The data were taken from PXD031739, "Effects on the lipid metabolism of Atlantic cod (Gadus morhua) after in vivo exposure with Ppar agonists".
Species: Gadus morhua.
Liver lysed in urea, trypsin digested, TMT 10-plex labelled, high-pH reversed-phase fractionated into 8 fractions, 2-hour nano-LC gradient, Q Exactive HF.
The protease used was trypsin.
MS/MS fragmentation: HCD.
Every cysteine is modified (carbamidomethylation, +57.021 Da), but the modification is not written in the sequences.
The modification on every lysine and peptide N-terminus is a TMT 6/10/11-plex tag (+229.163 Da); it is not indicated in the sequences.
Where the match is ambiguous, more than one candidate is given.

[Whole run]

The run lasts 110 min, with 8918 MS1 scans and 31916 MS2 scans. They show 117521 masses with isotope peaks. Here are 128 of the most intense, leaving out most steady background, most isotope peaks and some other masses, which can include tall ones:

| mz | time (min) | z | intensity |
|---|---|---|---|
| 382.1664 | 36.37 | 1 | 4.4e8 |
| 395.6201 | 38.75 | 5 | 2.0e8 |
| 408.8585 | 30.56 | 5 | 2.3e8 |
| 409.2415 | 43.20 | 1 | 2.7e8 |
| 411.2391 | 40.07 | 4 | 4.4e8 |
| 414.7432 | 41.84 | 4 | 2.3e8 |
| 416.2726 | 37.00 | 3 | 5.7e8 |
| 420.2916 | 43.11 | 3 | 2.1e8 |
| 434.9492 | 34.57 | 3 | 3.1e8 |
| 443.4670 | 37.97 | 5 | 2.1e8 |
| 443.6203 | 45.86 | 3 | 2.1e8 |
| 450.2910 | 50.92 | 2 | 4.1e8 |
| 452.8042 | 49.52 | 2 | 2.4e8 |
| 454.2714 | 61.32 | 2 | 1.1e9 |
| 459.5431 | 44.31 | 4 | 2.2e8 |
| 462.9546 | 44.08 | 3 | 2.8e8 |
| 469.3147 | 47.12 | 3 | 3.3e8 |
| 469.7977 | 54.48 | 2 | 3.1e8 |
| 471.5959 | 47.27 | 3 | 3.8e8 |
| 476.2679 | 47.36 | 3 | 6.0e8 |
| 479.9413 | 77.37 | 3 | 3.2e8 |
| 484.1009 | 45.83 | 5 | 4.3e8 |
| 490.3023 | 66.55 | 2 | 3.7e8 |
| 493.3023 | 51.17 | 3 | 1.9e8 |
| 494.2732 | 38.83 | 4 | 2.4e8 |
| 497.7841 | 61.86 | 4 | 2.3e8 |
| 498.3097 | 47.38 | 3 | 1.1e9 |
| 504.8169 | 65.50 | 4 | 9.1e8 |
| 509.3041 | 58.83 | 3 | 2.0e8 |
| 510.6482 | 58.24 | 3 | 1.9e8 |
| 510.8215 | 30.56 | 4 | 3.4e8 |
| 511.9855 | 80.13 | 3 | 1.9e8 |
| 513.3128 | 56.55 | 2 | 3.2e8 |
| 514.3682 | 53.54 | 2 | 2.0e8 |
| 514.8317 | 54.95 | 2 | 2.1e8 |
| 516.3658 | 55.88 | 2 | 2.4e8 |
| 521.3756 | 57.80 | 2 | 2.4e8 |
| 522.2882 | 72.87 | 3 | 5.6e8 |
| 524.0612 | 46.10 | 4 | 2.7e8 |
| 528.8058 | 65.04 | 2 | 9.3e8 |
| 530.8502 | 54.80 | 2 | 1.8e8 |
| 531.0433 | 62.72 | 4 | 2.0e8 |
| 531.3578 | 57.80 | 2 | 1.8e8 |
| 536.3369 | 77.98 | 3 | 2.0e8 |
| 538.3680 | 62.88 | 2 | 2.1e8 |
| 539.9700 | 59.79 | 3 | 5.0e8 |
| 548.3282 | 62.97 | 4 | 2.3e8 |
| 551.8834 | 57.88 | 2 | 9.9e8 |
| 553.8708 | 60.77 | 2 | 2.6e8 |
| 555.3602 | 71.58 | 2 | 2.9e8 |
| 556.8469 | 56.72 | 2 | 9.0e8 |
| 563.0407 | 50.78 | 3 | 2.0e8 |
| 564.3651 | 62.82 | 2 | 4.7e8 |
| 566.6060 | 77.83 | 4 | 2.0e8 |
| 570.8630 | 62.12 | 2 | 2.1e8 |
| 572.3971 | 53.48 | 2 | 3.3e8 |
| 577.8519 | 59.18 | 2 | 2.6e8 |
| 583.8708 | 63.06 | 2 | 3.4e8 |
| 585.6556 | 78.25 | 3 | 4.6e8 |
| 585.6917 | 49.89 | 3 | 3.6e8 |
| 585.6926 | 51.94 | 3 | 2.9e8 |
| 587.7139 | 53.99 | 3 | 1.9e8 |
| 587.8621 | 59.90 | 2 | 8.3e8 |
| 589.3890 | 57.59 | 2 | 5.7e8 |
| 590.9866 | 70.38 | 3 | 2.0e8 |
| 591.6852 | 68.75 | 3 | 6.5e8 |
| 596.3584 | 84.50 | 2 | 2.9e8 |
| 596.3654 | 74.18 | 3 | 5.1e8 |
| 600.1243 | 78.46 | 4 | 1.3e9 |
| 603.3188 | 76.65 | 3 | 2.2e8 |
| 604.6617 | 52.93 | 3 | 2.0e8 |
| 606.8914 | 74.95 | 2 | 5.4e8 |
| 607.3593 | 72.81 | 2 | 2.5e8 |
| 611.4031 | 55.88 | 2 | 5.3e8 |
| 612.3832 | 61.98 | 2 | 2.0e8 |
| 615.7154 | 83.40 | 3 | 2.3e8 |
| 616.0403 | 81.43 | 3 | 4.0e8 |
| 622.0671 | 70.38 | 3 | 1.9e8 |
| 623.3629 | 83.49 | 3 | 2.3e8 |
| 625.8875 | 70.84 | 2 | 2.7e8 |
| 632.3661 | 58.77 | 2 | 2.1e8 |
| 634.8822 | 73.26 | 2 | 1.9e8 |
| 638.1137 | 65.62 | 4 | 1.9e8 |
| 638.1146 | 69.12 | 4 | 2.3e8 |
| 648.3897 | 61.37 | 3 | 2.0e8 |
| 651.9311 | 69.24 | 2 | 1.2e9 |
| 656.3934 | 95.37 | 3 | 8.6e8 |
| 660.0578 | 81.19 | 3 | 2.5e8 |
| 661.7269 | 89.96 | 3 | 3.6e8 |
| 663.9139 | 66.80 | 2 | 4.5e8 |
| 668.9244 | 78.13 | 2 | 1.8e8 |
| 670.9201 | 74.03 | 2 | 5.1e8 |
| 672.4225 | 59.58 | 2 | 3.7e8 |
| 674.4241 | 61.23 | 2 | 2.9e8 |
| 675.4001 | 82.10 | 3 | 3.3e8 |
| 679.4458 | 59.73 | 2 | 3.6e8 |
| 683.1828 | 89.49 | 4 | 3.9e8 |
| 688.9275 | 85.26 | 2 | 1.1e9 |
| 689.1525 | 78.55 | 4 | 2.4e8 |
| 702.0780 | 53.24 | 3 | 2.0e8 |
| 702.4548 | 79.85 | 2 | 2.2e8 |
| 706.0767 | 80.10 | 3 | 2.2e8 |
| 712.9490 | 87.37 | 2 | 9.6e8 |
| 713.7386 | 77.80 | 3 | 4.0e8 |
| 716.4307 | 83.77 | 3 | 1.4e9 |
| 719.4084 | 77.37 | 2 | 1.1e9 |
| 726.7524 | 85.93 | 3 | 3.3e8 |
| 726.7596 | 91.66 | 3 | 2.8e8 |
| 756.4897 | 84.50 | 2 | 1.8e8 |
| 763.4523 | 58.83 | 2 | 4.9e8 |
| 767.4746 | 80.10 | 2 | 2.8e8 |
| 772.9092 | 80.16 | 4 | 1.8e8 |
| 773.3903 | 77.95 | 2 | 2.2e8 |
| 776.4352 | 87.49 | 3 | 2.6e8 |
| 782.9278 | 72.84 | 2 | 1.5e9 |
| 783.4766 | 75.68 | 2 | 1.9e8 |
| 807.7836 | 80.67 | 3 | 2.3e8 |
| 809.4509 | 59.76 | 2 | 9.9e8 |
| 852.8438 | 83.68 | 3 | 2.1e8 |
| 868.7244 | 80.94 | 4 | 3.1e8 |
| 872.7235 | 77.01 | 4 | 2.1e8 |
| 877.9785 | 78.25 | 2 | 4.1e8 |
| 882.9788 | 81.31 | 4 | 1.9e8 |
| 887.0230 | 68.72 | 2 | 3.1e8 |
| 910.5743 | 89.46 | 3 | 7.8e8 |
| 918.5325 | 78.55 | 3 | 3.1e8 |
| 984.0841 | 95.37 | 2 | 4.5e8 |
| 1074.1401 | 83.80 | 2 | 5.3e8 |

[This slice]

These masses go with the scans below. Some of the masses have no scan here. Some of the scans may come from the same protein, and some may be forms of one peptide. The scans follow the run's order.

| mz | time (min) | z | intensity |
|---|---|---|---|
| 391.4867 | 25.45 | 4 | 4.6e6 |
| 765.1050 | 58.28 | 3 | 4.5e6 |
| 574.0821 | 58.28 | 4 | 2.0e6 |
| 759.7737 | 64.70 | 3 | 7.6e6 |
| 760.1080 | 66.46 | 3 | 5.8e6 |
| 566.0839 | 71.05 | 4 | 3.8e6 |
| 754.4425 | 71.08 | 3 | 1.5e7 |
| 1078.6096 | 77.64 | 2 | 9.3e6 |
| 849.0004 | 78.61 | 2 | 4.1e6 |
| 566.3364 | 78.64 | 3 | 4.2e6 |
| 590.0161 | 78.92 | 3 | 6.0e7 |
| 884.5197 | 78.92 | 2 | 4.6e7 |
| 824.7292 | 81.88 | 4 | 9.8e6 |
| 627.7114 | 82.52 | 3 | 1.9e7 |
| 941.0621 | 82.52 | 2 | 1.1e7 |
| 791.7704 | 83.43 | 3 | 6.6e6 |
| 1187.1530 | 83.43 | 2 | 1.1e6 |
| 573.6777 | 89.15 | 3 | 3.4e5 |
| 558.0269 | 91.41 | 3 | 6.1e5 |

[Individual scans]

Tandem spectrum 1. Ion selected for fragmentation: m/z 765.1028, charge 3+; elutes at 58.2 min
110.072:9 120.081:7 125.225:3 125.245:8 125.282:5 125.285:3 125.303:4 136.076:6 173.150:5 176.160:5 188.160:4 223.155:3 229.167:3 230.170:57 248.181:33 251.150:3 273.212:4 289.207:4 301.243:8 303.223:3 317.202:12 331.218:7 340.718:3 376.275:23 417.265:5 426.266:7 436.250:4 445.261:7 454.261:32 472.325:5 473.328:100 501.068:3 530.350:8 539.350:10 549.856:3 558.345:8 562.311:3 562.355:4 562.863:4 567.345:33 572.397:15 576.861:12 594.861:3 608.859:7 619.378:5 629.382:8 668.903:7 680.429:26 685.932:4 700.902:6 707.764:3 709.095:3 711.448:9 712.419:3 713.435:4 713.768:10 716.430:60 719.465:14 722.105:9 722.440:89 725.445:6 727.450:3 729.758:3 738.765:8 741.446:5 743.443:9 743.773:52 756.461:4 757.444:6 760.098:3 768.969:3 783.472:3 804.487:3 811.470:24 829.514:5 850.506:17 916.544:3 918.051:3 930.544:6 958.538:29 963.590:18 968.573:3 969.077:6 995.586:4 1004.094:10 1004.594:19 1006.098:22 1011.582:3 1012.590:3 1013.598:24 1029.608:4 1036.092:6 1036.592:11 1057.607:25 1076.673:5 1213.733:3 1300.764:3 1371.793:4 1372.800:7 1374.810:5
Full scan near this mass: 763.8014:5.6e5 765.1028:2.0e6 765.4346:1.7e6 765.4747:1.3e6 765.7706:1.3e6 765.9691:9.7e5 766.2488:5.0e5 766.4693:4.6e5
Likeliest peptide: TNLAM[Oxidation]M[Oxidation]KPSLPGWK - confident
From: phosphoenolpyruvate carboxykinase (GTP) (A0A8C5AM35)
Peak labels: intact tag 230.170, a1+ 303.223, b1+ 331.218, y1+ 376.275, a2+ 417.265, b2+ 445.261, a3+ 530.350, b3+ 558.345, y2+ 562.355, y3+ 619.378, b4+ 629.382, y8++ 685.932, b5-CH4SO+ 712.419, y4+ 716.430, precursor-CH4SO+++ 743.773, y5+ 829.514, y6+ 916.544, y7-H2O+ 995.586, y7+ 1013.598

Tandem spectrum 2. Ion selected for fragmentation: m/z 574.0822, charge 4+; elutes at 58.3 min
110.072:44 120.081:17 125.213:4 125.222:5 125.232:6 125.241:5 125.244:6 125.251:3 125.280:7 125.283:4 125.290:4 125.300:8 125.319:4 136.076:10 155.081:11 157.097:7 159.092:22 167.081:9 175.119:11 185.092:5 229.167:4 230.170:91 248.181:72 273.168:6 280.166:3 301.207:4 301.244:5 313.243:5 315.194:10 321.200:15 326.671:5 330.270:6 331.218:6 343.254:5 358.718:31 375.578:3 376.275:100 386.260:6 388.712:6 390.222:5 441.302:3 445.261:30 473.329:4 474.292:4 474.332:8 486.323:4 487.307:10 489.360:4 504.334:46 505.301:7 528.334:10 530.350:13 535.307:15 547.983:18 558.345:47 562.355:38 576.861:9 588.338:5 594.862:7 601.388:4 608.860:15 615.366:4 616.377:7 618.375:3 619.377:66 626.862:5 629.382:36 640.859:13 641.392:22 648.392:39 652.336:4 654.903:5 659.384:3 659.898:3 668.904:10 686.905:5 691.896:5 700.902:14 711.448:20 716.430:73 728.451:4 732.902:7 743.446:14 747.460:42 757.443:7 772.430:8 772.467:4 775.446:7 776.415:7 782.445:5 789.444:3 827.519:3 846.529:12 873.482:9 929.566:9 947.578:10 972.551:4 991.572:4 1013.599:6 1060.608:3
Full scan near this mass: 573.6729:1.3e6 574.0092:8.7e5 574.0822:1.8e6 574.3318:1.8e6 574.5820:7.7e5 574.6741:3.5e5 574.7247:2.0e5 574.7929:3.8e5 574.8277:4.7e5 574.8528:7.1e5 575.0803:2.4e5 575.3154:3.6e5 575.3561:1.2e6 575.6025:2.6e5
Same neutral mass as scan 1, in a different charge state and at about the same time. The peaks in common include scan 1's b2+, b3+, b4+, y1+, y2+, y3+, y4+ and y7+.
Likeliest peptide: TNLAM[Oxidation]M[Oxidation]KPSLPGWK - confident
From: phosphoenolpyruvate carboxykinase (GTP) (A0A8C5AM35)
Peak labels: imm W 159.092, intact tag 230.170, y2-NH3++ 273.168, b1+ 331.218, y4++ 358.718, y1+ 376.275, b2+ 445.261, a3+ 530.350, b3+ 558.345, y2+ 562.355, a4+ 601.388, y3+ 619.377, b4+ 629.382, b7++ 640.859, internal M[Oxidation]M[Oxidation]K 652.336, y4+ 716.430, b9++ 732.902, b5+ 776.415, b10++ 789.444, y7+ 1013.599

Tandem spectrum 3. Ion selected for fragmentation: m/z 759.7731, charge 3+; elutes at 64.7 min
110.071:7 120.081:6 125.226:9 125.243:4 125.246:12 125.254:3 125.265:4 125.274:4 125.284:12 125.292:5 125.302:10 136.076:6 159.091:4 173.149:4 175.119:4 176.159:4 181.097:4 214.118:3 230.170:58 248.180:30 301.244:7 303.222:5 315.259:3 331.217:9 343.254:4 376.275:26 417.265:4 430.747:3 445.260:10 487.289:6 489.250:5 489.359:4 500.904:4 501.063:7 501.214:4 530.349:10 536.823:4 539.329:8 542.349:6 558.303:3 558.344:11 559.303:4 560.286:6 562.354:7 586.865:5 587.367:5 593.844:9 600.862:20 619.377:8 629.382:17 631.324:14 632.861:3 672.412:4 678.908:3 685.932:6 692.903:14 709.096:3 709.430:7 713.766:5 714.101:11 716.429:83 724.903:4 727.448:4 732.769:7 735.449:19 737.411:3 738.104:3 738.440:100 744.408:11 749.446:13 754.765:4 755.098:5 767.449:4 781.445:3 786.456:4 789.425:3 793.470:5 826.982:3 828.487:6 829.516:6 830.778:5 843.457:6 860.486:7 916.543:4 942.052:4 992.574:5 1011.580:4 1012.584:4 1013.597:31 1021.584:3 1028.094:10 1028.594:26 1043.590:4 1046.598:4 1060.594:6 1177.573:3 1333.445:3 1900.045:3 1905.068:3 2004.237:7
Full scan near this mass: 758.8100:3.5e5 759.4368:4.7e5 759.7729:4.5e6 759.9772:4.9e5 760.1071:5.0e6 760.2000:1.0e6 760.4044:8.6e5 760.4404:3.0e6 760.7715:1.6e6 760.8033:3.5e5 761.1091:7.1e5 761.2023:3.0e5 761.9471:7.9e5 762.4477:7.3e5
Compared with scan 1, this peptide measures about 15.99 Da lighter. Shared peaks include that scan's y1+, y2+, y3+, y4+, y5+, y6+, y7+ and y8++.
Likeliest peptide: TNLAM[Oxidation]MKPSLPGWK - possible; alternatively TNLAMM[Oxidation]KPSLPGWK - unlikely
From: phosphoenolpyruvate carboxykinase (GTP) (A0A8C5AM35)
Peak labels for the first candidate: imm W 159.091, intact tag 230.170, a1+ 303.222, b1+ 331.217, y1+ 376.275, a2+ 417.265, b2+ 445.260, a3+ 530.349, internal KPS 542.349, b3+ 558.344, y2+ 562.354, y3+ 619.377, b4+ 629.382, b7++ 632.861, y8++ 685.932, y4+ 716.429, b9++ 724.903, precursor-CH4SO+++ 738.440, b10++ 781.445, y11-CH4SO++ 828.487, y5+ 829.516, b6-CH4SO+ 843.457, y11++ 860.486, y6+ 916.543, y7+ 1013.597

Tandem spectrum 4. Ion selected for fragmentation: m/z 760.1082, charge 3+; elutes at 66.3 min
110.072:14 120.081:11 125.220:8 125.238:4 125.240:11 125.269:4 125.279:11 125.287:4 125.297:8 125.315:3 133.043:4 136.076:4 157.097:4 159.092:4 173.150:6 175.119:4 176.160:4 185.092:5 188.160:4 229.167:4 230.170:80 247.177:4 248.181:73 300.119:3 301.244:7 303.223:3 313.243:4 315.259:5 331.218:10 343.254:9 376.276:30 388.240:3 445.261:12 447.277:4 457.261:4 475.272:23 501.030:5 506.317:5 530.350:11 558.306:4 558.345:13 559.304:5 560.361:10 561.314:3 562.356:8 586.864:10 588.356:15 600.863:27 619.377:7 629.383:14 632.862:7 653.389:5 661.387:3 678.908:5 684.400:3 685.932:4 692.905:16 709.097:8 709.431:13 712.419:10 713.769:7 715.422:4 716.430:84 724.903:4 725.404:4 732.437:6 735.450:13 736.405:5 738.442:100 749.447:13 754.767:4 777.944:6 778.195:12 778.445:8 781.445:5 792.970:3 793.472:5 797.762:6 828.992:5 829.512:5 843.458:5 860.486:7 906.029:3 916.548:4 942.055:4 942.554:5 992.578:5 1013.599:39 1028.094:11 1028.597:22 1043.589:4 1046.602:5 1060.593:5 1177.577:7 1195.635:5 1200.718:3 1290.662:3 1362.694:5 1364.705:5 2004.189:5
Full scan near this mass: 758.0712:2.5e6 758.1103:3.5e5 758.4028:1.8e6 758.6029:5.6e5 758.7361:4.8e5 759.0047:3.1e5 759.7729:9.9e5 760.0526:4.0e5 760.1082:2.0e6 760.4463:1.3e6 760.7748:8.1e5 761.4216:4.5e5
Likeliest peptide: TNLAM[Oxidation]MKPSLPGWK selected as M+1 - likely; alternatively TNLAMM[Oxidation]KPSLPGWK selected as M+1 - unlikely
From: phosphoenolpyruvate carboxykinase (GTP) (A0A8C5AM35)
Peak labels for the first candidate: imm W 159.092, intact tag 230.170, a1+ 303.223, b1+ 331.218, y1+ 376.276, b2+ 445.261, a3+ 530.350, b3+ 558.345, y2+ 562.356, y3+ 619.377, b4+ 629.383, b7++ 632.862, y8++ 685.932, b5-CH4SO+ 712.419, y4+ 716.430, b9++ 724.903, b9++ isotope 725.404, precursor-CH4SO+++ 738.442, b10++ 781.445, y5+ 829.512, b6-CH4SO+ 843.458, y11++ 860.486, y6+ 916.548, y7+ 1013.599, b7-CH4SO+ 1200.718

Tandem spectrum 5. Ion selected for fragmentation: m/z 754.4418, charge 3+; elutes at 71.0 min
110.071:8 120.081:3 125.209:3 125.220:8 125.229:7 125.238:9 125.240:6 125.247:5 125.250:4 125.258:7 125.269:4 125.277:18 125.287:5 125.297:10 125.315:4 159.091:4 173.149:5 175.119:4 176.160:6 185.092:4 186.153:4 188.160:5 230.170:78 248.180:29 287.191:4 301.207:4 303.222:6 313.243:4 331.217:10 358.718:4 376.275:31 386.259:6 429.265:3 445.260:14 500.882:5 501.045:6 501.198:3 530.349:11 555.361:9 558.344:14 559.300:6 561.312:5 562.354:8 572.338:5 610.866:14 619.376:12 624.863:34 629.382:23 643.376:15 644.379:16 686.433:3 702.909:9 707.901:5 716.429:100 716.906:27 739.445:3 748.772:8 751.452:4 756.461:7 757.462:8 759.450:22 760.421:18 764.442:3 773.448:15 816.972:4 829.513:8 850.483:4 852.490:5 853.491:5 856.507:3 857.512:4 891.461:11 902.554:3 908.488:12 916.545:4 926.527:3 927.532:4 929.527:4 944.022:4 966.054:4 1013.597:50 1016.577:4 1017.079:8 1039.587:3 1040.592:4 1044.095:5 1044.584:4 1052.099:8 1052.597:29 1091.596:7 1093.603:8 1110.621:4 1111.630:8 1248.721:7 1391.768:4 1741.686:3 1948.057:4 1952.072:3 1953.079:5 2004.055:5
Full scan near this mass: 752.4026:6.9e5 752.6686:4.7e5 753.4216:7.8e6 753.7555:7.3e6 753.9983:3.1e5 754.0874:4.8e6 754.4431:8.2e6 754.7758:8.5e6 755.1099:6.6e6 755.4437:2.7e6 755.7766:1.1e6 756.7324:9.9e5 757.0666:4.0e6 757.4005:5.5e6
Against scan 1, this peptide measures about 31.98 Da lighter. Recurring here: scan 1's b4+, y1+, y2+, y3+, y4+, y5+, y6+ and y7+.
Likeliest peptide: TNLAMMKPSLPGWK - confident
From: phosphoenolpyruvate carboxykinase (GTP) (A0A8C5AM35)
Peak labels: imm W 159.091, internal PS 185.092, intact tag 230.170, a1+ 303.222, b1+ 331.217, y4++ 358.718, y1+ 376.275, b2+ 445.260, a3+ 530.349, b3+ 558.344, y2+ 562.354, y3+ 619.376, b7++ 624.863, b4+ 629.382, b9-H2O++ 707.901, y4+ 716.429, b9++ 716.906, precursor-NH3+++ 748.772, y9++ 751.452, b5+ 760.421, b10-H2O++ 764.442, b10++ 773.448, y10++ 816.972, y5+ 829.513, b12++ 850.483, y11++ 852.490, b6+ 891.461, y6+ 916.545, y13++ 966.054, y7+ 1013.597, b7+ 1248.721

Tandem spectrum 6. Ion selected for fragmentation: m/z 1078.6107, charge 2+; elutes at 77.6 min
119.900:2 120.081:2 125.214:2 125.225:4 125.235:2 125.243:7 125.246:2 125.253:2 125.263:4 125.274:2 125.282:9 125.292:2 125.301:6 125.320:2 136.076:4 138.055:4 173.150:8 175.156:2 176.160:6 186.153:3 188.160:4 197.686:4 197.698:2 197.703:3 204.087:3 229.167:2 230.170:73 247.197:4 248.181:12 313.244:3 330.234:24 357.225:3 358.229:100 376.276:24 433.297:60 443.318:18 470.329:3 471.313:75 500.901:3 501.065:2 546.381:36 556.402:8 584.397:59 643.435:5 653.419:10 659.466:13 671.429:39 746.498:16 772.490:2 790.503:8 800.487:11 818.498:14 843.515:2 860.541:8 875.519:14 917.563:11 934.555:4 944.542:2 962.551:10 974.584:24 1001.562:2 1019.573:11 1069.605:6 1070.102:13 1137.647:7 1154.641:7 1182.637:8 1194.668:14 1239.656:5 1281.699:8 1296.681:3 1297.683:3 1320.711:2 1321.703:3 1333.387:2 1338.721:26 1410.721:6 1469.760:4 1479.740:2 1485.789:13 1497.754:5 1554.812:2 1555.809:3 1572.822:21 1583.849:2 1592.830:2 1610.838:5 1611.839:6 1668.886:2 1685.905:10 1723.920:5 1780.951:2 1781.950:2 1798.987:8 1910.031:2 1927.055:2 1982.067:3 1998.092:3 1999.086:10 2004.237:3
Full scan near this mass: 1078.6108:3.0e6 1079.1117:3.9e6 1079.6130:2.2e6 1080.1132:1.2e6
Likeliest peptide: QILSFGSGYGGNSLLGK - confident
From: phosphoenolpyruvate carboxykinase (GTP) (A0A8C5AM35)
Peak labels: imm F 120.081, imm Y 136.076, intact tag 230.170, a1+ 330.234, b1+ 358.229, y1+ 376.276, y2+ 433.297, a2+ 443.318, b2+ 471.313, y3+ 546.381, a3+ 556.402, b3+ 584.397, a4+ 643.435, b4-H2O+ 653.419, y4+ 659.466, b4+ 671.429, y5+ 746.498, a5+ 790.503, b5-H2O+ 800.487, b5+ 818.498, y6-NH3+ 843.515, y6+ 860.541, b6+ 875.519, y7+ 917.563, a7+ 934.555, b7-H2O+ 944.542, b7+ 962.551, y8+ 974.584, b8-H2O+ 1001.562, b8+ 1019.573, precursor-H2O++ 1069.605, precursor-NH3++ 1070.102, y9+ 1137.647, a9+ 1154.641, b9+ 1182.637, y10+ 1194.668, b10+ 1239.656, y11+ 1281.699, b11+ 1296.681, b11+ isotope 1297.683, y12-H2O+ 1320.711, y12-NH3+ 1321.703, y12+ 1338.721, b12+ 1410.721, a13+ 1469.760, b13-H2O+ 1479.740, y13+ 1485.789, b13+ 1497.754, y14-H2O+ 1554.812, y14-NH3+ 1555.809, y14+ 1572.822, b14-H2O+ 1592.830, b14+ 1610.838, b14+ isotope 1611.839, y15-NH3+ 1668.886, y15+ 1685.905, b15+ 1723.920, b16+ 1780.951, y16-NH3+ 1781.950, y16+ 1798.987

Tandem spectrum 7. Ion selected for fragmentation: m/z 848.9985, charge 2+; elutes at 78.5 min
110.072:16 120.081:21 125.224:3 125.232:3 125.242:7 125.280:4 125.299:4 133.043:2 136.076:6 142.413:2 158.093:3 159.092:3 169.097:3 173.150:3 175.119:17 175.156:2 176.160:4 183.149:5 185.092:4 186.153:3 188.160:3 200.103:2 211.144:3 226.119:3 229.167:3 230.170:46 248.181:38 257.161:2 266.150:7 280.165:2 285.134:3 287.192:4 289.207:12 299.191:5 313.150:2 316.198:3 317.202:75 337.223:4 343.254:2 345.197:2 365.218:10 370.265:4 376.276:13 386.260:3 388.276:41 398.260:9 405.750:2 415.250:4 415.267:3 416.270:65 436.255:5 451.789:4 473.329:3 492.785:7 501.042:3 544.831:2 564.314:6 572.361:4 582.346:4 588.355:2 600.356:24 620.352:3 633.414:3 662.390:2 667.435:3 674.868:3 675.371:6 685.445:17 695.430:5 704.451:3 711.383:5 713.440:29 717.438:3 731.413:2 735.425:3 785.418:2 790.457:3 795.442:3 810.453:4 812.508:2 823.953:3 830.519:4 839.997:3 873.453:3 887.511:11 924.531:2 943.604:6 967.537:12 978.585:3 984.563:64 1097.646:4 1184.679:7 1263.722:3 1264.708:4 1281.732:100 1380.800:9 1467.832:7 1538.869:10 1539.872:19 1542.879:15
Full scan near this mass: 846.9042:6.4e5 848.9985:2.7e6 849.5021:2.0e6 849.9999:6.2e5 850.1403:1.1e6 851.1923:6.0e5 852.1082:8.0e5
Likeliest peptide: SVPSLPPAVAQFVR - confident
From: phosphoenolpyruvate carboxykinase (GTP) (A0A8C5AM35)
Peak labels: imm F 120.081, y1-NH3+ 158.093, internal PA 169.097, y1+ 175.119, internal LP-CO 183.149, internal PS 185.092, internal AQ 200.103, internal LP 211.144, intact tag 230.170, y2-NH3+ 257.161, internal PPA 266.150, a1+ 289.207, b1+ 317.202, internal PPAV 365.218, a2+ 388.276, b2-H2O+ 398.260, b2+ 416.270, internal PPAVA 436.255, y9++ 492.785, internal PPAVAQ 564.314, a4+ 572.361, b4-H2O+ 582.346, b4+ 600.356, y5+ 620.352, a5+ 685.445, b5-H2O+ 695.430, b5+ 713.440, y7+ 790.457, precursor-H2O++ 839.997, y8+ 887.511, y9-NH3+ 967.537, b8+ 978.585, y9+ 984.563, y10+ 1097.646, y11+ 1184.679, y12-H2O+ 1263.722, y12-NH3+ 1264.708, y12+ 1281.732, y13+ 1380.800

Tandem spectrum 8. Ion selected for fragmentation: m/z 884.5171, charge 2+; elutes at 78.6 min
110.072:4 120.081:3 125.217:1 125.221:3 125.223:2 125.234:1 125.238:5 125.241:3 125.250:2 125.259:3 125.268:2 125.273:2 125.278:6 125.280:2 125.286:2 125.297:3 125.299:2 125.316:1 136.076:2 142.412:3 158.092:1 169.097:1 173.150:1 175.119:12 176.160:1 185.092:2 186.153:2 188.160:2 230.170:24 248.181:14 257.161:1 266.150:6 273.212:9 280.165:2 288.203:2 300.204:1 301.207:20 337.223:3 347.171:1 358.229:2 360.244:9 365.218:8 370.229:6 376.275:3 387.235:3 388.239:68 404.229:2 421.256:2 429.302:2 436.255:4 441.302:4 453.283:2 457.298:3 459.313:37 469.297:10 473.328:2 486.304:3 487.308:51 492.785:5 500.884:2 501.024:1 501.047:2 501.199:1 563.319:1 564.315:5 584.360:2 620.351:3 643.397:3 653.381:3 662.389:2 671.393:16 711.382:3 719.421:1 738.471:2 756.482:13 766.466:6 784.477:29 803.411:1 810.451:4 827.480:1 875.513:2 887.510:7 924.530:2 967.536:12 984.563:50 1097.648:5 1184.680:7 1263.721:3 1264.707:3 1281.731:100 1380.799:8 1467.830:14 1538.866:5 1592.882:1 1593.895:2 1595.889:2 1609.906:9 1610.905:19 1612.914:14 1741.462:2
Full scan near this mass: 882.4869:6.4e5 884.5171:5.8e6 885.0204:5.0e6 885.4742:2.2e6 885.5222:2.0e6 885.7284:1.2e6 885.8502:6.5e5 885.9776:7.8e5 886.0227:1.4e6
Against scan 7, the neutral mass is about 71.04 Da heavier. Shared peaks include scan 7's y5+, y8+, y9+, y9++, y10+, y11+, y12+ and y13+. Shifted by that mass: that scan's b1+ to 388.239 (b2+ here), b2+ to 487.308 (b3+ here), b4+ to 671.393 (b5+ here), b5+ to 784.477 (b6+ here).
Likeliest peptide: ASVPSLPPAVAQFVR - confident
From: phosphoenolpyruvate carboxykinase (GTP) (A0A8C5AM35)
Peak labels: imm F 120.081, y1-NH3+ 158.092, internal PA 169.097, y1+ 175.119, internal PS 185.092, intact tag 230.170, y2-NH3+ 257.161, internal PPA 266.150, a1+ 273.212, b1+ 301.207, internal AQF 347.171, a2+ 360.244, internal PPAV 365.218, b2-H2O+ 370.229, b2+ 388.239, y3-NH3+ 404.229, y3+ 421.256, internal PPAVA 436.255, a3+ 459.313, b3-H2O+ 469.297, b3+ 487.308, y9++ 492.785, internal PSLPPA 563.319, internal PPAVAQ 564.315, b4+ 584.360, y5+ 620.351, a5+ 643.397, b5-H2O+ 653.381, b5+ 671.393, y6+ 719.421, a6+ 756.482, b6-H2O+ 766.466, b6+ 784.477, precursor-H2O++ 875.513, y8+ 887.510, y9-NH3+ 967.536, y9+ 984.563, y10+ 1097.648, y11+ 1184.680, y12-H2O+ 1263.721, y12-NH3+ 1264.707, y12+ 1281.731, y13+ 1380.799, y14+ 1467.830

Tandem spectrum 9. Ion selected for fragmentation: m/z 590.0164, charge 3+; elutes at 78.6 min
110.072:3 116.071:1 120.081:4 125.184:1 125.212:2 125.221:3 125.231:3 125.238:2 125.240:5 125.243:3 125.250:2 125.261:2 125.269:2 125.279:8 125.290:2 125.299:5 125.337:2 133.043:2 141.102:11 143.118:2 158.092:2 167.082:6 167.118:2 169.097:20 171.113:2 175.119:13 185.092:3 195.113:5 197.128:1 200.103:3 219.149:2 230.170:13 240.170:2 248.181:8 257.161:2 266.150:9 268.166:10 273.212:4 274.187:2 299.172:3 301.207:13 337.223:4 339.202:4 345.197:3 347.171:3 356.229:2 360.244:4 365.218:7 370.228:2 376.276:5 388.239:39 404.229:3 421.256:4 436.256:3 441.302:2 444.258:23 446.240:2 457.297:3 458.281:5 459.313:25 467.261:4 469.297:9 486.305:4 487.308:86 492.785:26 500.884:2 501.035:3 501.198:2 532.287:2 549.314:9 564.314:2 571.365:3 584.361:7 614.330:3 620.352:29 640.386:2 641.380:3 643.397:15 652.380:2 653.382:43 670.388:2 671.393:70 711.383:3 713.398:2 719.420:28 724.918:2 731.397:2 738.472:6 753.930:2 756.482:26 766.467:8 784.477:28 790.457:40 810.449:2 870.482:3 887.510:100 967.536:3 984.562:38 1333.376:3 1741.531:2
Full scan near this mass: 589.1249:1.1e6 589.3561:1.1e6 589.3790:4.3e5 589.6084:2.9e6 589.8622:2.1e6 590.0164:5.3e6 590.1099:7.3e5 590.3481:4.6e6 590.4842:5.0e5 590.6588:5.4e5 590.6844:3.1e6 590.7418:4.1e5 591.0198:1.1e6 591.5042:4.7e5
Same neutral mass as scan 8, in a different charge state and at about the same time. The peaks in common include scan 8's b6+, y1+, y3+, y5+, y6+, y8+, y9+ and y9++.
Likeliest peptide: ASVPSLPPAVAQFVR - confident
From: phosphoenolpyruvate carboxykinase (GTP) (A0A8C5AM35)
Peak labels: imm F 120.081, internal PA-CO 141.102, internal AV-CO 143.118, y1-NH3+ 158.092, internal PS-H2O 167.082, internal PP-CO 167.118, internal PA 169.097, internal AV 171.113, y1+ 175.119, internal PS 185.092, internal PP 195.113, internal VP 197.128, internal AQ 200.103, intact tag 230.170, y2-NH3+ 257.161, internal PPA 266.150, internal PAV 268.166, a1+ 273.212, y2+ 274.187, internal VAQ 299.172, b1+ 301.207, internal PAVA 339.202, internal AQF 347.171, a2+ 360.244, internal PPAV 365.218, b2-H2O+ 370.228, b2+ 388.239, y3-NH3+ 404.229, y3+ 421.256, internal PPAVA 436.256, y8++ 444.258, internal VAQF 446.240, a3+ 459.313, internal PAVAQ 467.261, b3-H2O+ 469.297, b3+ 487.308, y9++ 492.785, y4-NH3+ 532.287, y4+ 549.314, internal PPAVAQ 564.314, b4+ 584.361, internal PAVAQF 614.330, y5+ 620.352, a5+ 643.397, b5-H2O+ 653.382, b5+ 671.393, y6+ 719.420, a6+ 756.482, b6-H2O+ 766.467, b6+ 784.477, y7+ 790.457, y8-NH3+ 870.482, y8+ 887.510, y9-NH3+ 967.536, y9+ 984.562

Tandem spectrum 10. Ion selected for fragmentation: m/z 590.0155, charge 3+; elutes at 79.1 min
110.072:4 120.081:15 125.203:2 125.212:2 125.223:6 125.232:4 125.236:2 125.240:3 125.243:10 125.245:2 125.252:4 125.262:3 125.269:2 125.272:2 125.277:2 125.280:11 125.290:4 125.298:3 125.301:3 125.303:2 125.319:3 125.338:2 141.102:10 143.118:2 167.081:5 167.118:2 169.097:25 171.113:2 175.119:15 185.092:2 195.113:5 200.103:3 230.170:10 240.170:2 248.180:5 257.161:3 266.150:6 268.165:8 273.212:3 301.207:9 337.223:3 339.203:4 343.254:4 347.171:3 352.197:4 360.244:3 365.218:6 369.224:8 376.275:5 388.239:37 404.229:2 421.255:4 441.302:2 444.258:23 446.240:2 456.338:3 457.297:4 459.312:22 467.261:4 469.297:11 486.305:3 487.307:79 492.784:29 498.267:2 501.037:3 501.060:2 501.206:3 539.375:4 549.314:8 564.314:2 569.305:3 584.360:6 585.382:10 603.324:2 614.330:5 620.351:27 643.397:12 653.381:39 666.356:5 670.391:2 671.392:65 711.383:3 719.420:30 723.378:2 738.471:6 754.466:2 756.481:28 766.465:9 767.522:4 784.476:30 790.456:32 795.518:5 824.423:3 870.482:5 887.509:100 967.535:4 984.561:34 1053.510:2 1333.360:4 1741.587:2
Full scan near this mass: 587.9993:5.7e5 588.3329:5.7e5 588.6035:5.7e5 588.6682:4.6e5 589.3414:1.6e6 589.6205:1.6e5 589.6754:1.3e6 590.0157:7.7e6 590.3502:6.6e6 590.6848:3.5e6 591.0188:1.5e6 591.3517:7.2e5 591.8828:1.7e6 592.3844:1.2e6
The same precursor as scan 9. The peaks in common include scan 9's y4+, y5+, y6+, y7+, y8+, y8++, y9+ and y9++.
Likeliest peptide: ASVPSLPPAVAQFVR - confident
From: phosphoenolpyruvate carboxykinase (GTP) (A0A8C5AM35)
Peak labels: imm F 120.081, internal PA-CO 141.102, internal AV-CO 143.118, internal PS-H2O 167.081, internal PP-CO 167.118, internal PA 169.097, internal AV 171.113, y1+ 175.119, internal PS 185.092, internal PP 195.113, internal AQ 200.103, intact tag 230.170, y2-NH3+ 257.161, internal PPA 266.150, internal PAV 268.165, a1+ 273.212, b1+ 301.207, internal PAVA 339.203, internal AQF 347.171, a2+ 360.244, internal PPAV 365.218, b2+ 388.239, y3-NH3+ 404.229, y3+ 421.255, y8++ 444.258, internal VAQF 446.240, a3+ 459.312, internal PAVAQ 467.261, b3-H2O+ 469.297, b3+ 487.307, y9++ 492.784, y4+ 549.314, internal PPAVAQ 564.314, b4+ 584.360, y5-NH3+ 603.324, internal PAVAQF 614.330, y5+ 620.351, a5+ 643.397, b5-H2O+ 653.381, b5+ 671.392, y6+ 719.420, a6+ 756.481, b6-H2O+ 766.465, b6+ 784.476, y7+ 790.456, y8-NH3+ 870.482, y8+ 887.509, y9-NH3+ 967.535, y9+ 984.561

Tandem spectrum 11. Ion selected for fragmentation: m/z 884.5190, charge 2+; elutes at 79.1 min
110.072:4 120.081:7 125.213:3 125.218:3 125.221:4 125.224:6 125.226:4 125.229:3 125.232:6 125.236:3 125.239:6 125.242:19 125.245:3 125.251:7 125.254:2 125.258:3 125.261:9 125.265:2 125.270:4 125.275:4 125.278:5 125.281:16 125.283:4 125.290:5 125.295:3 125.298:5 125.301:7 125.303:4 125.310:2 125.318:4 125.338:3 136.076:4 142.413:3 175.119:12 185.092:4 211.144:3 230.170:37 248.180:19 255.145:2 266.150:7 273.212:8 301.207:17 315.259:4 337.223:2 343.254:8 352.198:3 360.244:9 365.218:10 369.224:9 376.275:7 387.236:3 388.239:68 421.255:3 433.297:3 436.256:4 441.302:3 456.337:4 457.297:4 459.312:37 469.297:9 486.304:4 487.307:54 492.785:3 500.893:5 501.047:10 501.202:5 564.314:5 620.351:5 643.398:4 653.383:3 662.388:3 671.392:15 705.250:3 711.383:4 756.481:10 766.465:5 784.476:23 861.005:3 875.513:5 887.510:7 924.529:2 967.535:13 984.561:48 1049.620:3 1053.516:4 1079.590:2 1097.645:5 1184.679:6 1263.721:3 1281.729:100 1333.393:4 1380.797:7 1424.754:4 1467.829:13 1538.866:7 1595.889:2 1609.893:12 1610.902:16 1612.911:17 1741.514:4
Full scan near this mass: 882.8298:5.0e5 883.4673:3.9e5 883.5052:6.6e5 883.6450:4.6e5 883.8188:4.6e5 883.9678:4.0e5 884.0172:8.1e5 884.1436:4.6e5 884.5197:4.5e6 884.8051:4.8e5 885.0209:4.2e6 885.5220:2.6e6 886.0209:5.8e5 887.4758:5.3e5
The same neutral mass as scan 10, at another charge and at about the same time. The peaks in common include scan 10's b5+, b6+, y1+, y3+, y5+, y8+, y9+ and y9++.
Likeliest peptide: ASVPSLPPAVAQFVR - confident
From: phosphoenolpyruvate carboxykinase (GTP) (A0A8C5AM35)
Peak labels: imm F 120.081, y1+ 175.119, internal PS 185.092, internal LP 211.144, intact tag 230.170, internal PPA 266.150, a1+ 273.212, b1+ 301.207, a2+ 360.244, internal PPAV 365.218, b2+ 388.239, y3+ 421.255, internal PPAVA 436.256, a3+ 459.312, b3-H2O+ 469.297, b3+ 487.307, y9++ 492.785, internal PPAVAQ 564.314, y5+ 620.351, a5+ 643.398, b5-H2O+ 653.383, b5+ 671.392, a6+ 756.481, b6-H2O+ 766.465, b6+ 784.476, precursor-H2O++ 875.513, y8+ 887.510, y9-NH3+ 967.535, y9+ 984.561, b9+ 1049.620, y10+ 1097.645, y11+ 1184.679, y12-H2O+ 1263.721, y12+ 1281.729, y13+ 1380.797, y14+ 1467.829

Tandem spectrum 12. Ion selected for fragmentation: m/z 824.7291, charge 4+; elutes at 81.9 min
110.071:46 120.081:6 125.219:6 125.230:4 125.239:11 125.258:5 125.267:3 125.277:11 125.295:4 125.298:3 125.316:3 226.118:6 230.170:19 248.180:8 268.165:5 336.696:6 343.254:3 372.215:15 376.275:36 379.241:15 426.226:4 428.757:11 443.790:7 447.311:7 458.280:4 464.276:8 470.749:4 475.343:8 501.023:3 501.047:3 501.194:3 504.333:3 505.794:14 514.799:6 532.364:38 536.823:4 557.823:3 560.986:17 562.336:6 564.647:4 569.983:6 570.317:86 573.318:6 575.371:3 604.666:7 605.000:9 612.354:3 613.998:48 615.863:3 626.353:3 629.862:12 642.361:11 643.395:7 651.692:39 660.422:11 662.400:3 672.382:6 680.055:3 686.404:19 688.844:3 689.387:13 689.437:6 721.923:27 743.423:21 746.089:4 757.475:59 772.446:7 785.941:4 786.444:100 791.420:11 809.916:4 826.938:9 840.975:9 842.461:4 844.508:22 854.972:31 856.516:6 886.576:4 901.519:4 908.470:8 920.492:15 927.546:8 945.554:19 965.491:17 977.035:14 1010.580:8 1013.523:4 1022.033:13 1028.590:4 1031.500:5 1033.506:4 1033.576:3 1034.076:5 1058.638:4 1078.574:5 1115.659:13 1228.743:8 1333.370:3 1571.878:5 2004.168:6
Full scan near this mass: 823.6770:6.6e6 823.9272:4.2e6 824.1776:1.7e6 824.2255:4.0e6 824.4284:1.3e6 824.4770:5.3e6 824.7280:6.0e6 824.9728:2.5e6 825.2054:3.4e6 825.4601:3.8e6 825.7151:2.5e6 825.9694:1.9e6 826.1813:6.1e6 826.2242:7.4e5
Likeliest peptide: IAKDEGWLAEHMLILGLTSPQGVK selected as M+2 - confident
From: phosphoenolpyruvate carboxykinase (GTP) (A0A8C5AM35)
Peak labels: imm H 110.071, internal PQ 226.118, intact tag 230.170, b1+ 343.254, y1+ 376.275, y5++ 379.241, b4++ 443.790, y7-H2O++ 464.276, y2+ 475.343, y3+ 532.364, b6++ 536.823, b11+++ 570.317, b12+++ 613.998, b7++ 629.862, y4-NH3+ 643.395, b13+++ 651.692, y4+ 660.422, b8++ 686.404, b14+++ 689.387, b9++ 721.923, b16+++ 746.089, y5+ 757.475, b10++ 786.444, y6+ 844.508, b11++ 854.972, b4+ 886.576, b12++ 920.492, y7-H2O+ 927.546, y7+ 945.554, b13++ 977.035, b14++ 1033.576, b14++ isotope 1034.076, y8+ 1058.638, y9+ 1115.659, y10+ 1228.743, b10+ 1571.878

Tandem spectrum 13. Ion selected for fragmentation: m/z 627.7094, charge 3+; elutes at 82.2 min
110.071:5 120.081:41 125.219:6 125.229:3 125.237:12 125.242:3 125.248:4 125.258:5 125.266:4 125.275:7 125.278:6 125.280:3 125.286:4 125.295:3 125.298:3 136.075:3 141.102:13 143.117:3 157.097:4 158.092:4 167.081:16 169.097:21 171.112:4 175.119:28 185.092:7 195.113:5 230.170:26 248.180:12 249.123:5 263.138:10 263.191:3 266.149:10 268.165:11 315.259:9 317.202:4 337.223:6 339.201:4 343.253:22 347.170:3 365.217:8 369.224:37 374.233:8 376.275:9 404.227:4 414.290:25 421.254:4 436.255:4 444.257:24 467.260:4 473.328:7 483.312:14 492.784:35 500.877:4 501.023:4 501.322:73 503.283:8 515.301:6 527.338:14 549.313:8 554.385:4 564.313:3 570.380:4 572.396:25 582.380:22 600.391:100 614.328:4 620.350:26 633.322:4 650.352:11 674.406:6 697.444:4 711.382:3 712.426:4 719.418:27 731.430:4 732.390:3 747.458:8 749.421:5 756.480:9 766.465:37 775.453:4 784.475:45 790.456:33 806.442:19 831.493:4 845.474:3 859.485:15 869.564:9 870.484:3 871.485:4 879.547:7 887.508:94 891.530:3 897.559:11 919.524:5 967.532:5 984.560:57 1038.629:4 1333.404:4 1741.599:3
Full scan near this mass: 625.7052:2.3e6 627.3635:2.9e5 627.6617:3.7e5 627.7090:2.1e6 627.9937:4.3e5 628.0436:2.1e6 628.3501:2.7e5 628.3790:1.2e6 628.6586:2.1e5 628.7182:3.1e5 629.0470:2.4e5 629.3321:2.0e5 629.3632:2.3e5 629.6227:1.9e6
Relative to scan 9, the neutral mass is about 113.08 Da heavier. The peaks in common include that scan's y4+, y5+, y6+, y7+, y8+, y8++, y9+ and y9++. Moved by the same mass: that scan's b1+ to 414.290 (b2+ here), b2+ to 501.322 (b3+ here), b3+ to 600.391 (b4+ here), b4+ to 697.444 (b5+ here), b5+ to 784.475 (b6+ here).
Likeliest peptide: LASVPSLPPAVAQFVR - confident
From: phosphoenolpyruvate carboxykinase (GTP) (A0A8C5AM35)
Peak labels: imm F 120.081, internal PA-CO 141.102, internal AV-CO 143.117, internal PS-CO 157.097, y1-NH3+ 158.092, internal PS-H2O 167.081, internal PA 169.097, internal AV 171.112, y1+ 175.119, internal PS 185.092, internal PP 195.113, intact tag 230.170, internal PPA 266.149, internal PAV 268.165, a1+ 315.259, internal PAVA 339.201, b1+ 343.253, internal AQF 347.170, internal PPAV 365.217, y3-NH3+ 404.227, b2+ 414.290, y3+ 421.254, internal PPAVA 436.255, y8++ 444.257, internal PAVAQ 467.260, a3+ 473.328, b3-H2O+ 483.312, y9++ 492.784, b3+ 501.322, y4+ 549.313, internal PPAVAQ 564.313, a4+ 572.396, b4-H2O+ 582.380, b4+ 600.391, internal PAVAQF 614.328, y5+ 620.350, b5+ 697.444, y6+ 719.418, a6+ 756.480, b6-H2O+ 766.465, b6+ 784.475, y7+ 790.456, a7+ 869.564, y8-NH3+ 870.484, b7-H2O+ 879.547, y8+ 887.508, b7+ 897.559, y9-NH3+ 967.532, y9+ 984.560

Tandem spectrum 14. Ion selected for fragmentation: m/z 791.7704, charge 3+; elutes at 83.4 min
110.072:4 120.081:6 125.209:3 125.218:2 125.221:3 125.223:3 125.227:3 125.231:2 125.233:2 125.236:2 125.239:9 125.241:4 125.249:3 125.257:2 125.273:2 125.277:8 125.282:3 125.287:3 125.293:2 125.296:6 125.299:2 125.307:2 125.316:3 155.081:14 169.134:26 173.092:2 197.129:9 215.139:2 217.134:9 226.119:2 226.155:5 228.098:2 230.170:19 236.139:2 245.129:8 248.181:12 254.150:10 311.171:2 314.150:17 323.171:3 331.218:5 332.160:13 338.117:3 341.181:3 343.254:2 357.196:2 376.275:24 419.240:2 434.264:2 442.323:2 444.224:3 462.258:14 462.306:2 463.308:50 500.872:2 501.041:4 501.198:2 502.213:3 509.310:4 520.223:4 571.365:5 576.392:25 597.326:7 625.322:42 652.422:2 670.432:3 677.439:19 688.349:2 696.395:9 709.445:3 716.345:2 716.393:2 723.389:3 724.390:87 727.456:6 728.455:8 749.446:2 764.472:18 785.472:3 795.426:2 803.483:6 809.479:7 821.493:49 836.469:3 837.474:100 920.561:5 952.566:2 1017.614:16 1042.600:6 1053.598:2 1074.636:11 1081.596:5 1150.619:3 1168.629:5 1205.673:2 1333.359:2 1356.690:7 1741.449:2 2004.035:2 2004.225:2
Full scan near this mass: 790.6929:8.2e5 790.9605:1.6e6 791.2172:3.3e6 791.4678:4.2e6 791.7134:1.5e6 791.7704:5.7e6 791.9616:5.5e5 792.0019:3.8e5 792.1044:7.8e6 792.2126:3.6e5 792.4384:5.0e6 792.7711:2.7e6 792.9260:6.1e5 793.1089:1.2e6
Likeliest peptide: TMYVIPFSMGPVGSTLSK - confident
From: phosphoenolpyruvate carboxykinase (GTP) (A0A8C5AM35)
Peak labels: imm F 120.081, internal GP 155.081, internal PV-CO 169.134, internal PV 197.129, internal TL 215.139, internal PF-CO 217.134, intact tag 230.170, internal PF 245.129, internal GPV 254.150, internal GPVG 311.171, internal PFS-H2O 314.150, b1+ 331.218, internal PFS 332.160, internal PVGS 341.181, y1+ 376.275, a2+ 434.264, b2+ 462.258, y2+ 463.308, y8++ 509.310, internal PFSMG 520.223, y3+ 576.392, a3+ 597.326, b3+ 625.322, y4+ 677.439, a4+ 696.395, b4+ 724.390, y5+ 764.472, y6-H2O+ 803.483, a5+ 809.479, y6+ 821.493, b5+ 837.474, y7+ 920.561, y8+ 1017.614, a7+ 1053.598, y9+ 1074.636, b7+ 1081.596, b8-H2O+ 1150.619, b8+ 1168.629, y10+ 1205.673, b10+ 1356.690

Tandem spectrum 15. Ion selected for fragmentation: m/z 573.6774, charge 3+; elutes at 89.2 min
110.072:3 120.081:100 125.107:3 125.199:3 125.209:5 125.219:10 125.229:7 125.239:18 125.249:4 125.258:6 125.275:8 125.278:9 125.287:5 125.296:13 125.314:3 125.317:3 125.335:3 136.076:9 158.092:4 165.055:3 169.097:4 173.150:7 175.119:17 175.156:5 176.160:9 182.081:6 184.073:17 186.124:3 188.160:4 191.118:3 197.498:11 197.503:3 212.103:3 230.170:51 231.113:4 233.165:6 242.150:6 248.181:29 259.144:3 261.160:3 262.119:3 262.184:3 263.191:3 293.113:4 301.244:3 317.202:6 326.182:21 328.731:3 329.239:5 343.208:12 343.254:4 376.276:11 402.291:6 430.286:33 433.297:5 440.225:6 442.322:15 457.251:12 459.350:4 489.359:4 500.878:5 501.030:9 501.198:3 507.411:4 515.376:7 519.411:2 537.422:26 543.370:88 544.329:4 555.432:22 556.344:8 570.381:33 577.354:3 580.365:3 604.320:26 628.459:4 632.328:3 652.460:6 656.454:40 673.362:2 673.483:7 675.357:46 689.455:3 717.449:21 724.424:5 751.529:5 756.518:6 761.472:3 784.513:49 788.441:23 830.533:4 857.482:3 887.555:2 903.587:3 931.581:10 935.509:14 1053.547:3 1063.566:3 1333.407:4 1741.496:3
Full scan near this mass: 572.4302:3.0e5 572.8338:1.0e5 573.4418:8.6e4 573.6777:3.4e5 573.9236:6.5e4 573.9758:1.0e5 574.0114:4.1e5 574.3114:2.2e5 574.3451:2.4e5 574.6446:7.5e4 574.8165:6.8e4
Likeliest peptide: SLLLQFLAFNPAR - confident
From: cyclin-dependent kinase (CDK6, A0A8C4ZJX7)
Peak labels: imm F 120.081, y1-NH3+ 158.092, internal PA 169.097, y1+ 175.119, internal NP 212.103, intact tag 230.170, internal FL-CO 233.165, internal LQ 242.150, internal FL 261.160, internal FN 262.119, b1+ 317.202, y3-NH3+ 326.182, y3+ 343.208, a2+ 402.291, b2+ 430.286, y4-NH3+ 440.225, y4+ 457.251, a3+ 515.376, b3+ 543.370, y5+ 604.320, a4+ 628.459, b4+ 656.454, y6+ 675.357, a5+ 756.518, b5+ 784.513, y7+ 788.441, a6+ 903.587, b6+ 931.581, y8+ 935.509, y9+ 1063.566

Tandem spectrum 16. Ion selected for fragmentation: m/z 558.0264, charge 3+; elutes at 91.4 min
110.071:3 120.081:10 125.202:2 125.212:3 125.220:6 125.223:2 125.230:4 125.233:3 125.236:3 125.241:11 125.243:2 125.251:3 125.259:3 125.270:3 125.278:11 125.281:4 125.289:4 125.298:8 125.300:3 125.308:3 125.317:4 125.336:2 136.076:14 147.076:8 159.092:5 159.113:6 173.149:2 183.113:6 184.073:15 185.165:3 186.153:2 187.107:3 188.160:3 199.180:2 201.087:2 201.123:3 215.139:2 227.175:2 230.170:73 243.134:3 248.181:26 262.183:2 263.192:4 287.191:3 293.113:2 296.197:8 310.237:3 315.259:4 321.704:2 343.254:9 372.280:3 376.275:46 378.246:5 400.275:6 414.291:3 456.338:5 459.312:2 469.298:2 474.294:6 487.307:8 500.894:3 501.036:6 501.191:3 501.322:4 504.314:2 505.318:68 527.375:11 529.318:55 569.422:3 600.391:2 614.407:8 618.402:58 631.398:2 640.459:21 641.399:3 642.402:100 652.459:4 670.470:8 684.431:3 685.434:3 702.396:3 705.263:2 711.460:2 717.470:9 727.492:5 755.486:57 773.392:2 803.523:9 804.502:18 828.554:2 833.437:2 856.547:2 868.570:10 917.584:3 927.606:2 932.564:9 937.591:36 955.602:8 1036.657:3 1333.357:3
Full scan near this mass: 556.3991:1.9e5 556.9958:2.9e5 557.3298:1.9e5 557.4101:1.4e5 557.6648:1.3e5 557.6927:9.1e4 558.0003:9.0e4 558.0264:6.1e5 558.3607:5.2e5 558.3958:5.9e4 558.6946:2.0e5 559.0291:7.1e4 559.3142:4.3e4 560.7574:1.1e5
Likeliest peptide: GIEILLSVLEK - confident
From: Si:dkey-12j5.1 (si:dkey-12j5.1, A0A8C4ZI79)
Peak labels: internal SV-CO 159.113, internal LS-H2O 183.113, internal SV 187.107, internal IL-CO 199.180, internal LS 201.123, internal IE-CO 215.139, internal IL 227.175, intact tag 230.170, internal IE 243.134, b1+ 287.191, a2+ 372.280, y1+ 376.275, b2+ 400.275, internal IEIL 469.298, y2-H2O+ 487.307, a3+ 501.322, y2+ 505.318, b3+ 529.318, y3-H2O+ 600.391, a4+ 614.407, y3+ 618.402, b4+ 642.402, y4+ 717.470, a5+ 727.492, b5+ 755.486, y5+ 804.502, b6+ 868.570, y6+ 917.584, a7+ 927.606, b7-H2O+ 937.591, b7+ 955.602, b8-H2O+ 1036.657

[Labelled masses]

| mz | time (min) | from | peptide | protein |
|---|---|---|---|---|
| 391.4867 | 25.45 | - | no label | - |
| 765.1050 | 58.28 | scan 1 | TNLAM[Oxidation]M[Oxidation]KPSLPGWK | phosphoenolpyruvate carboxykinase (GTP) (A0A8C5AM35) |
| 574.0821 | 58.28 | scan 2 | TNLAM[Oxidation]M[Oxidation]KPSLPGWK | phosphoenolpyruvate carboxykinase (GTP) (A0A8C5AM35) |
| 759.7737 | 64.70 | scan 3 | TNLAM[Oxidation]MKPSLPGWK (site uncertain) | phosphoenolpyruvate carboxykinase (GTP) (A0A8C5AM35) |
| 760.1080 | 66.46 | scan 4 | TNLAM[Oxidation]MKPSLPGWK selected as M+1 (site uncertain) | phosphoenolpyruvate carboxykinase (GTP) (A0A8C5AM35) |
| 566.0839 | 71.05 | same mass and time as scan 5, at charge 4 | TNLAMMKPSLPGWK | phosphoenolpyruvate carboxykinase (GTP) (A0A8C5AM35) |
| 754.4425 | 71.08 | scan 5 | TNLAMMKPSLPGWK | phosphoenolpyruvate carboxykinase (GTP) (A0A8C5AM35) |
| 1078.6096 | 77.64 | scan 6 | QILSFGSGYGGNSLLGK | phosphoenolpyruvate carboxykinase (GTP) (A0A8C5AM35) |
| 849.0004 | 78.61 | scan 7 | SVPSLPPAVAQFVR | phosphoenolpyruvate carboxykinase (GTP) (A0A8C5AM35) |
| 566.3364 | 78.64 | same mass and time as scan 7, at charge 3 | SVPSLPPAVAQFVR | phosphoenolpyruvate carboxykinase (GTP) (A0A8C5AM35) |
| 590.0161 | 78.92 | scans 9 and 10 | ASVPSLPPAVAQFVR | phosphoenolpyruvate carboxykinase (GTP) (A0A8C5AM35) |
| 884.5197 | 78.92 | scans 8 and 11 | ASVPSLPPAVAQFVR | phosphoenolpyruvate carboxykinase (GTP) (A0A8C5AM35) |
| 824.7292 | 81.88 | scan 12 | IAKDEGWLAEHMLILGLTSPQGVK selected as M+2 | phosphoenolpyruvate carboxykinase (GTP) (A0A8C5AM35) |
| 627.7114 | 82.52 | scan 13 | LASVPSLPPAVAQFVR | phosphoenolpyruvate carboxykinase (GTP) (A0A8C5AM35) |
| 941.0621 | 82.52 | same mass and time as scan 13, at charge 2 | LASVPSLPPAVAQFVR | phosphoenolpyruvate carboxykinase (GTP) (A0A8C5AM35) |
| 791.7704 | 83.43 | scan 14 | TMYVIPFSMGPVGSTLSK | phosphoenolpyruvate carboxykinase (GTP) (A0A8C5AM35) |
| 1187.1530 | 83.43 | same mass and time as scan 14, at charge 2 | TMYVIPFSMGPVGSTLSK | phosphoenolpyruvate carboxykinase (GTP) (A0A8C5AM35) |
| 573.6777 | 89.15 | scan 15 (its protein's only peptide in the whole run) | SLLLQFLAFNPAR | CDK6 (rests on one peptide) |
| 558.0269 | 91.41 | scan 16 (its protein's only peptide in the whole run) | GIEILLSVLEK | si:dkey-12j5.1 (rests on one peptide) |

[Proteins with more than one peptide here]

- Scans 1, 2, 3, 4, 5, 6, 7, 8, 9, 10, 11, 12, 13 and 14: 7 peptides of phosphoenolpyruvate carboxykinase (GTP) (A0A8C5AM35). These scans cover residues 30-45, 152-169, 243-259, 270-293 and 307-320 of its 642 residues.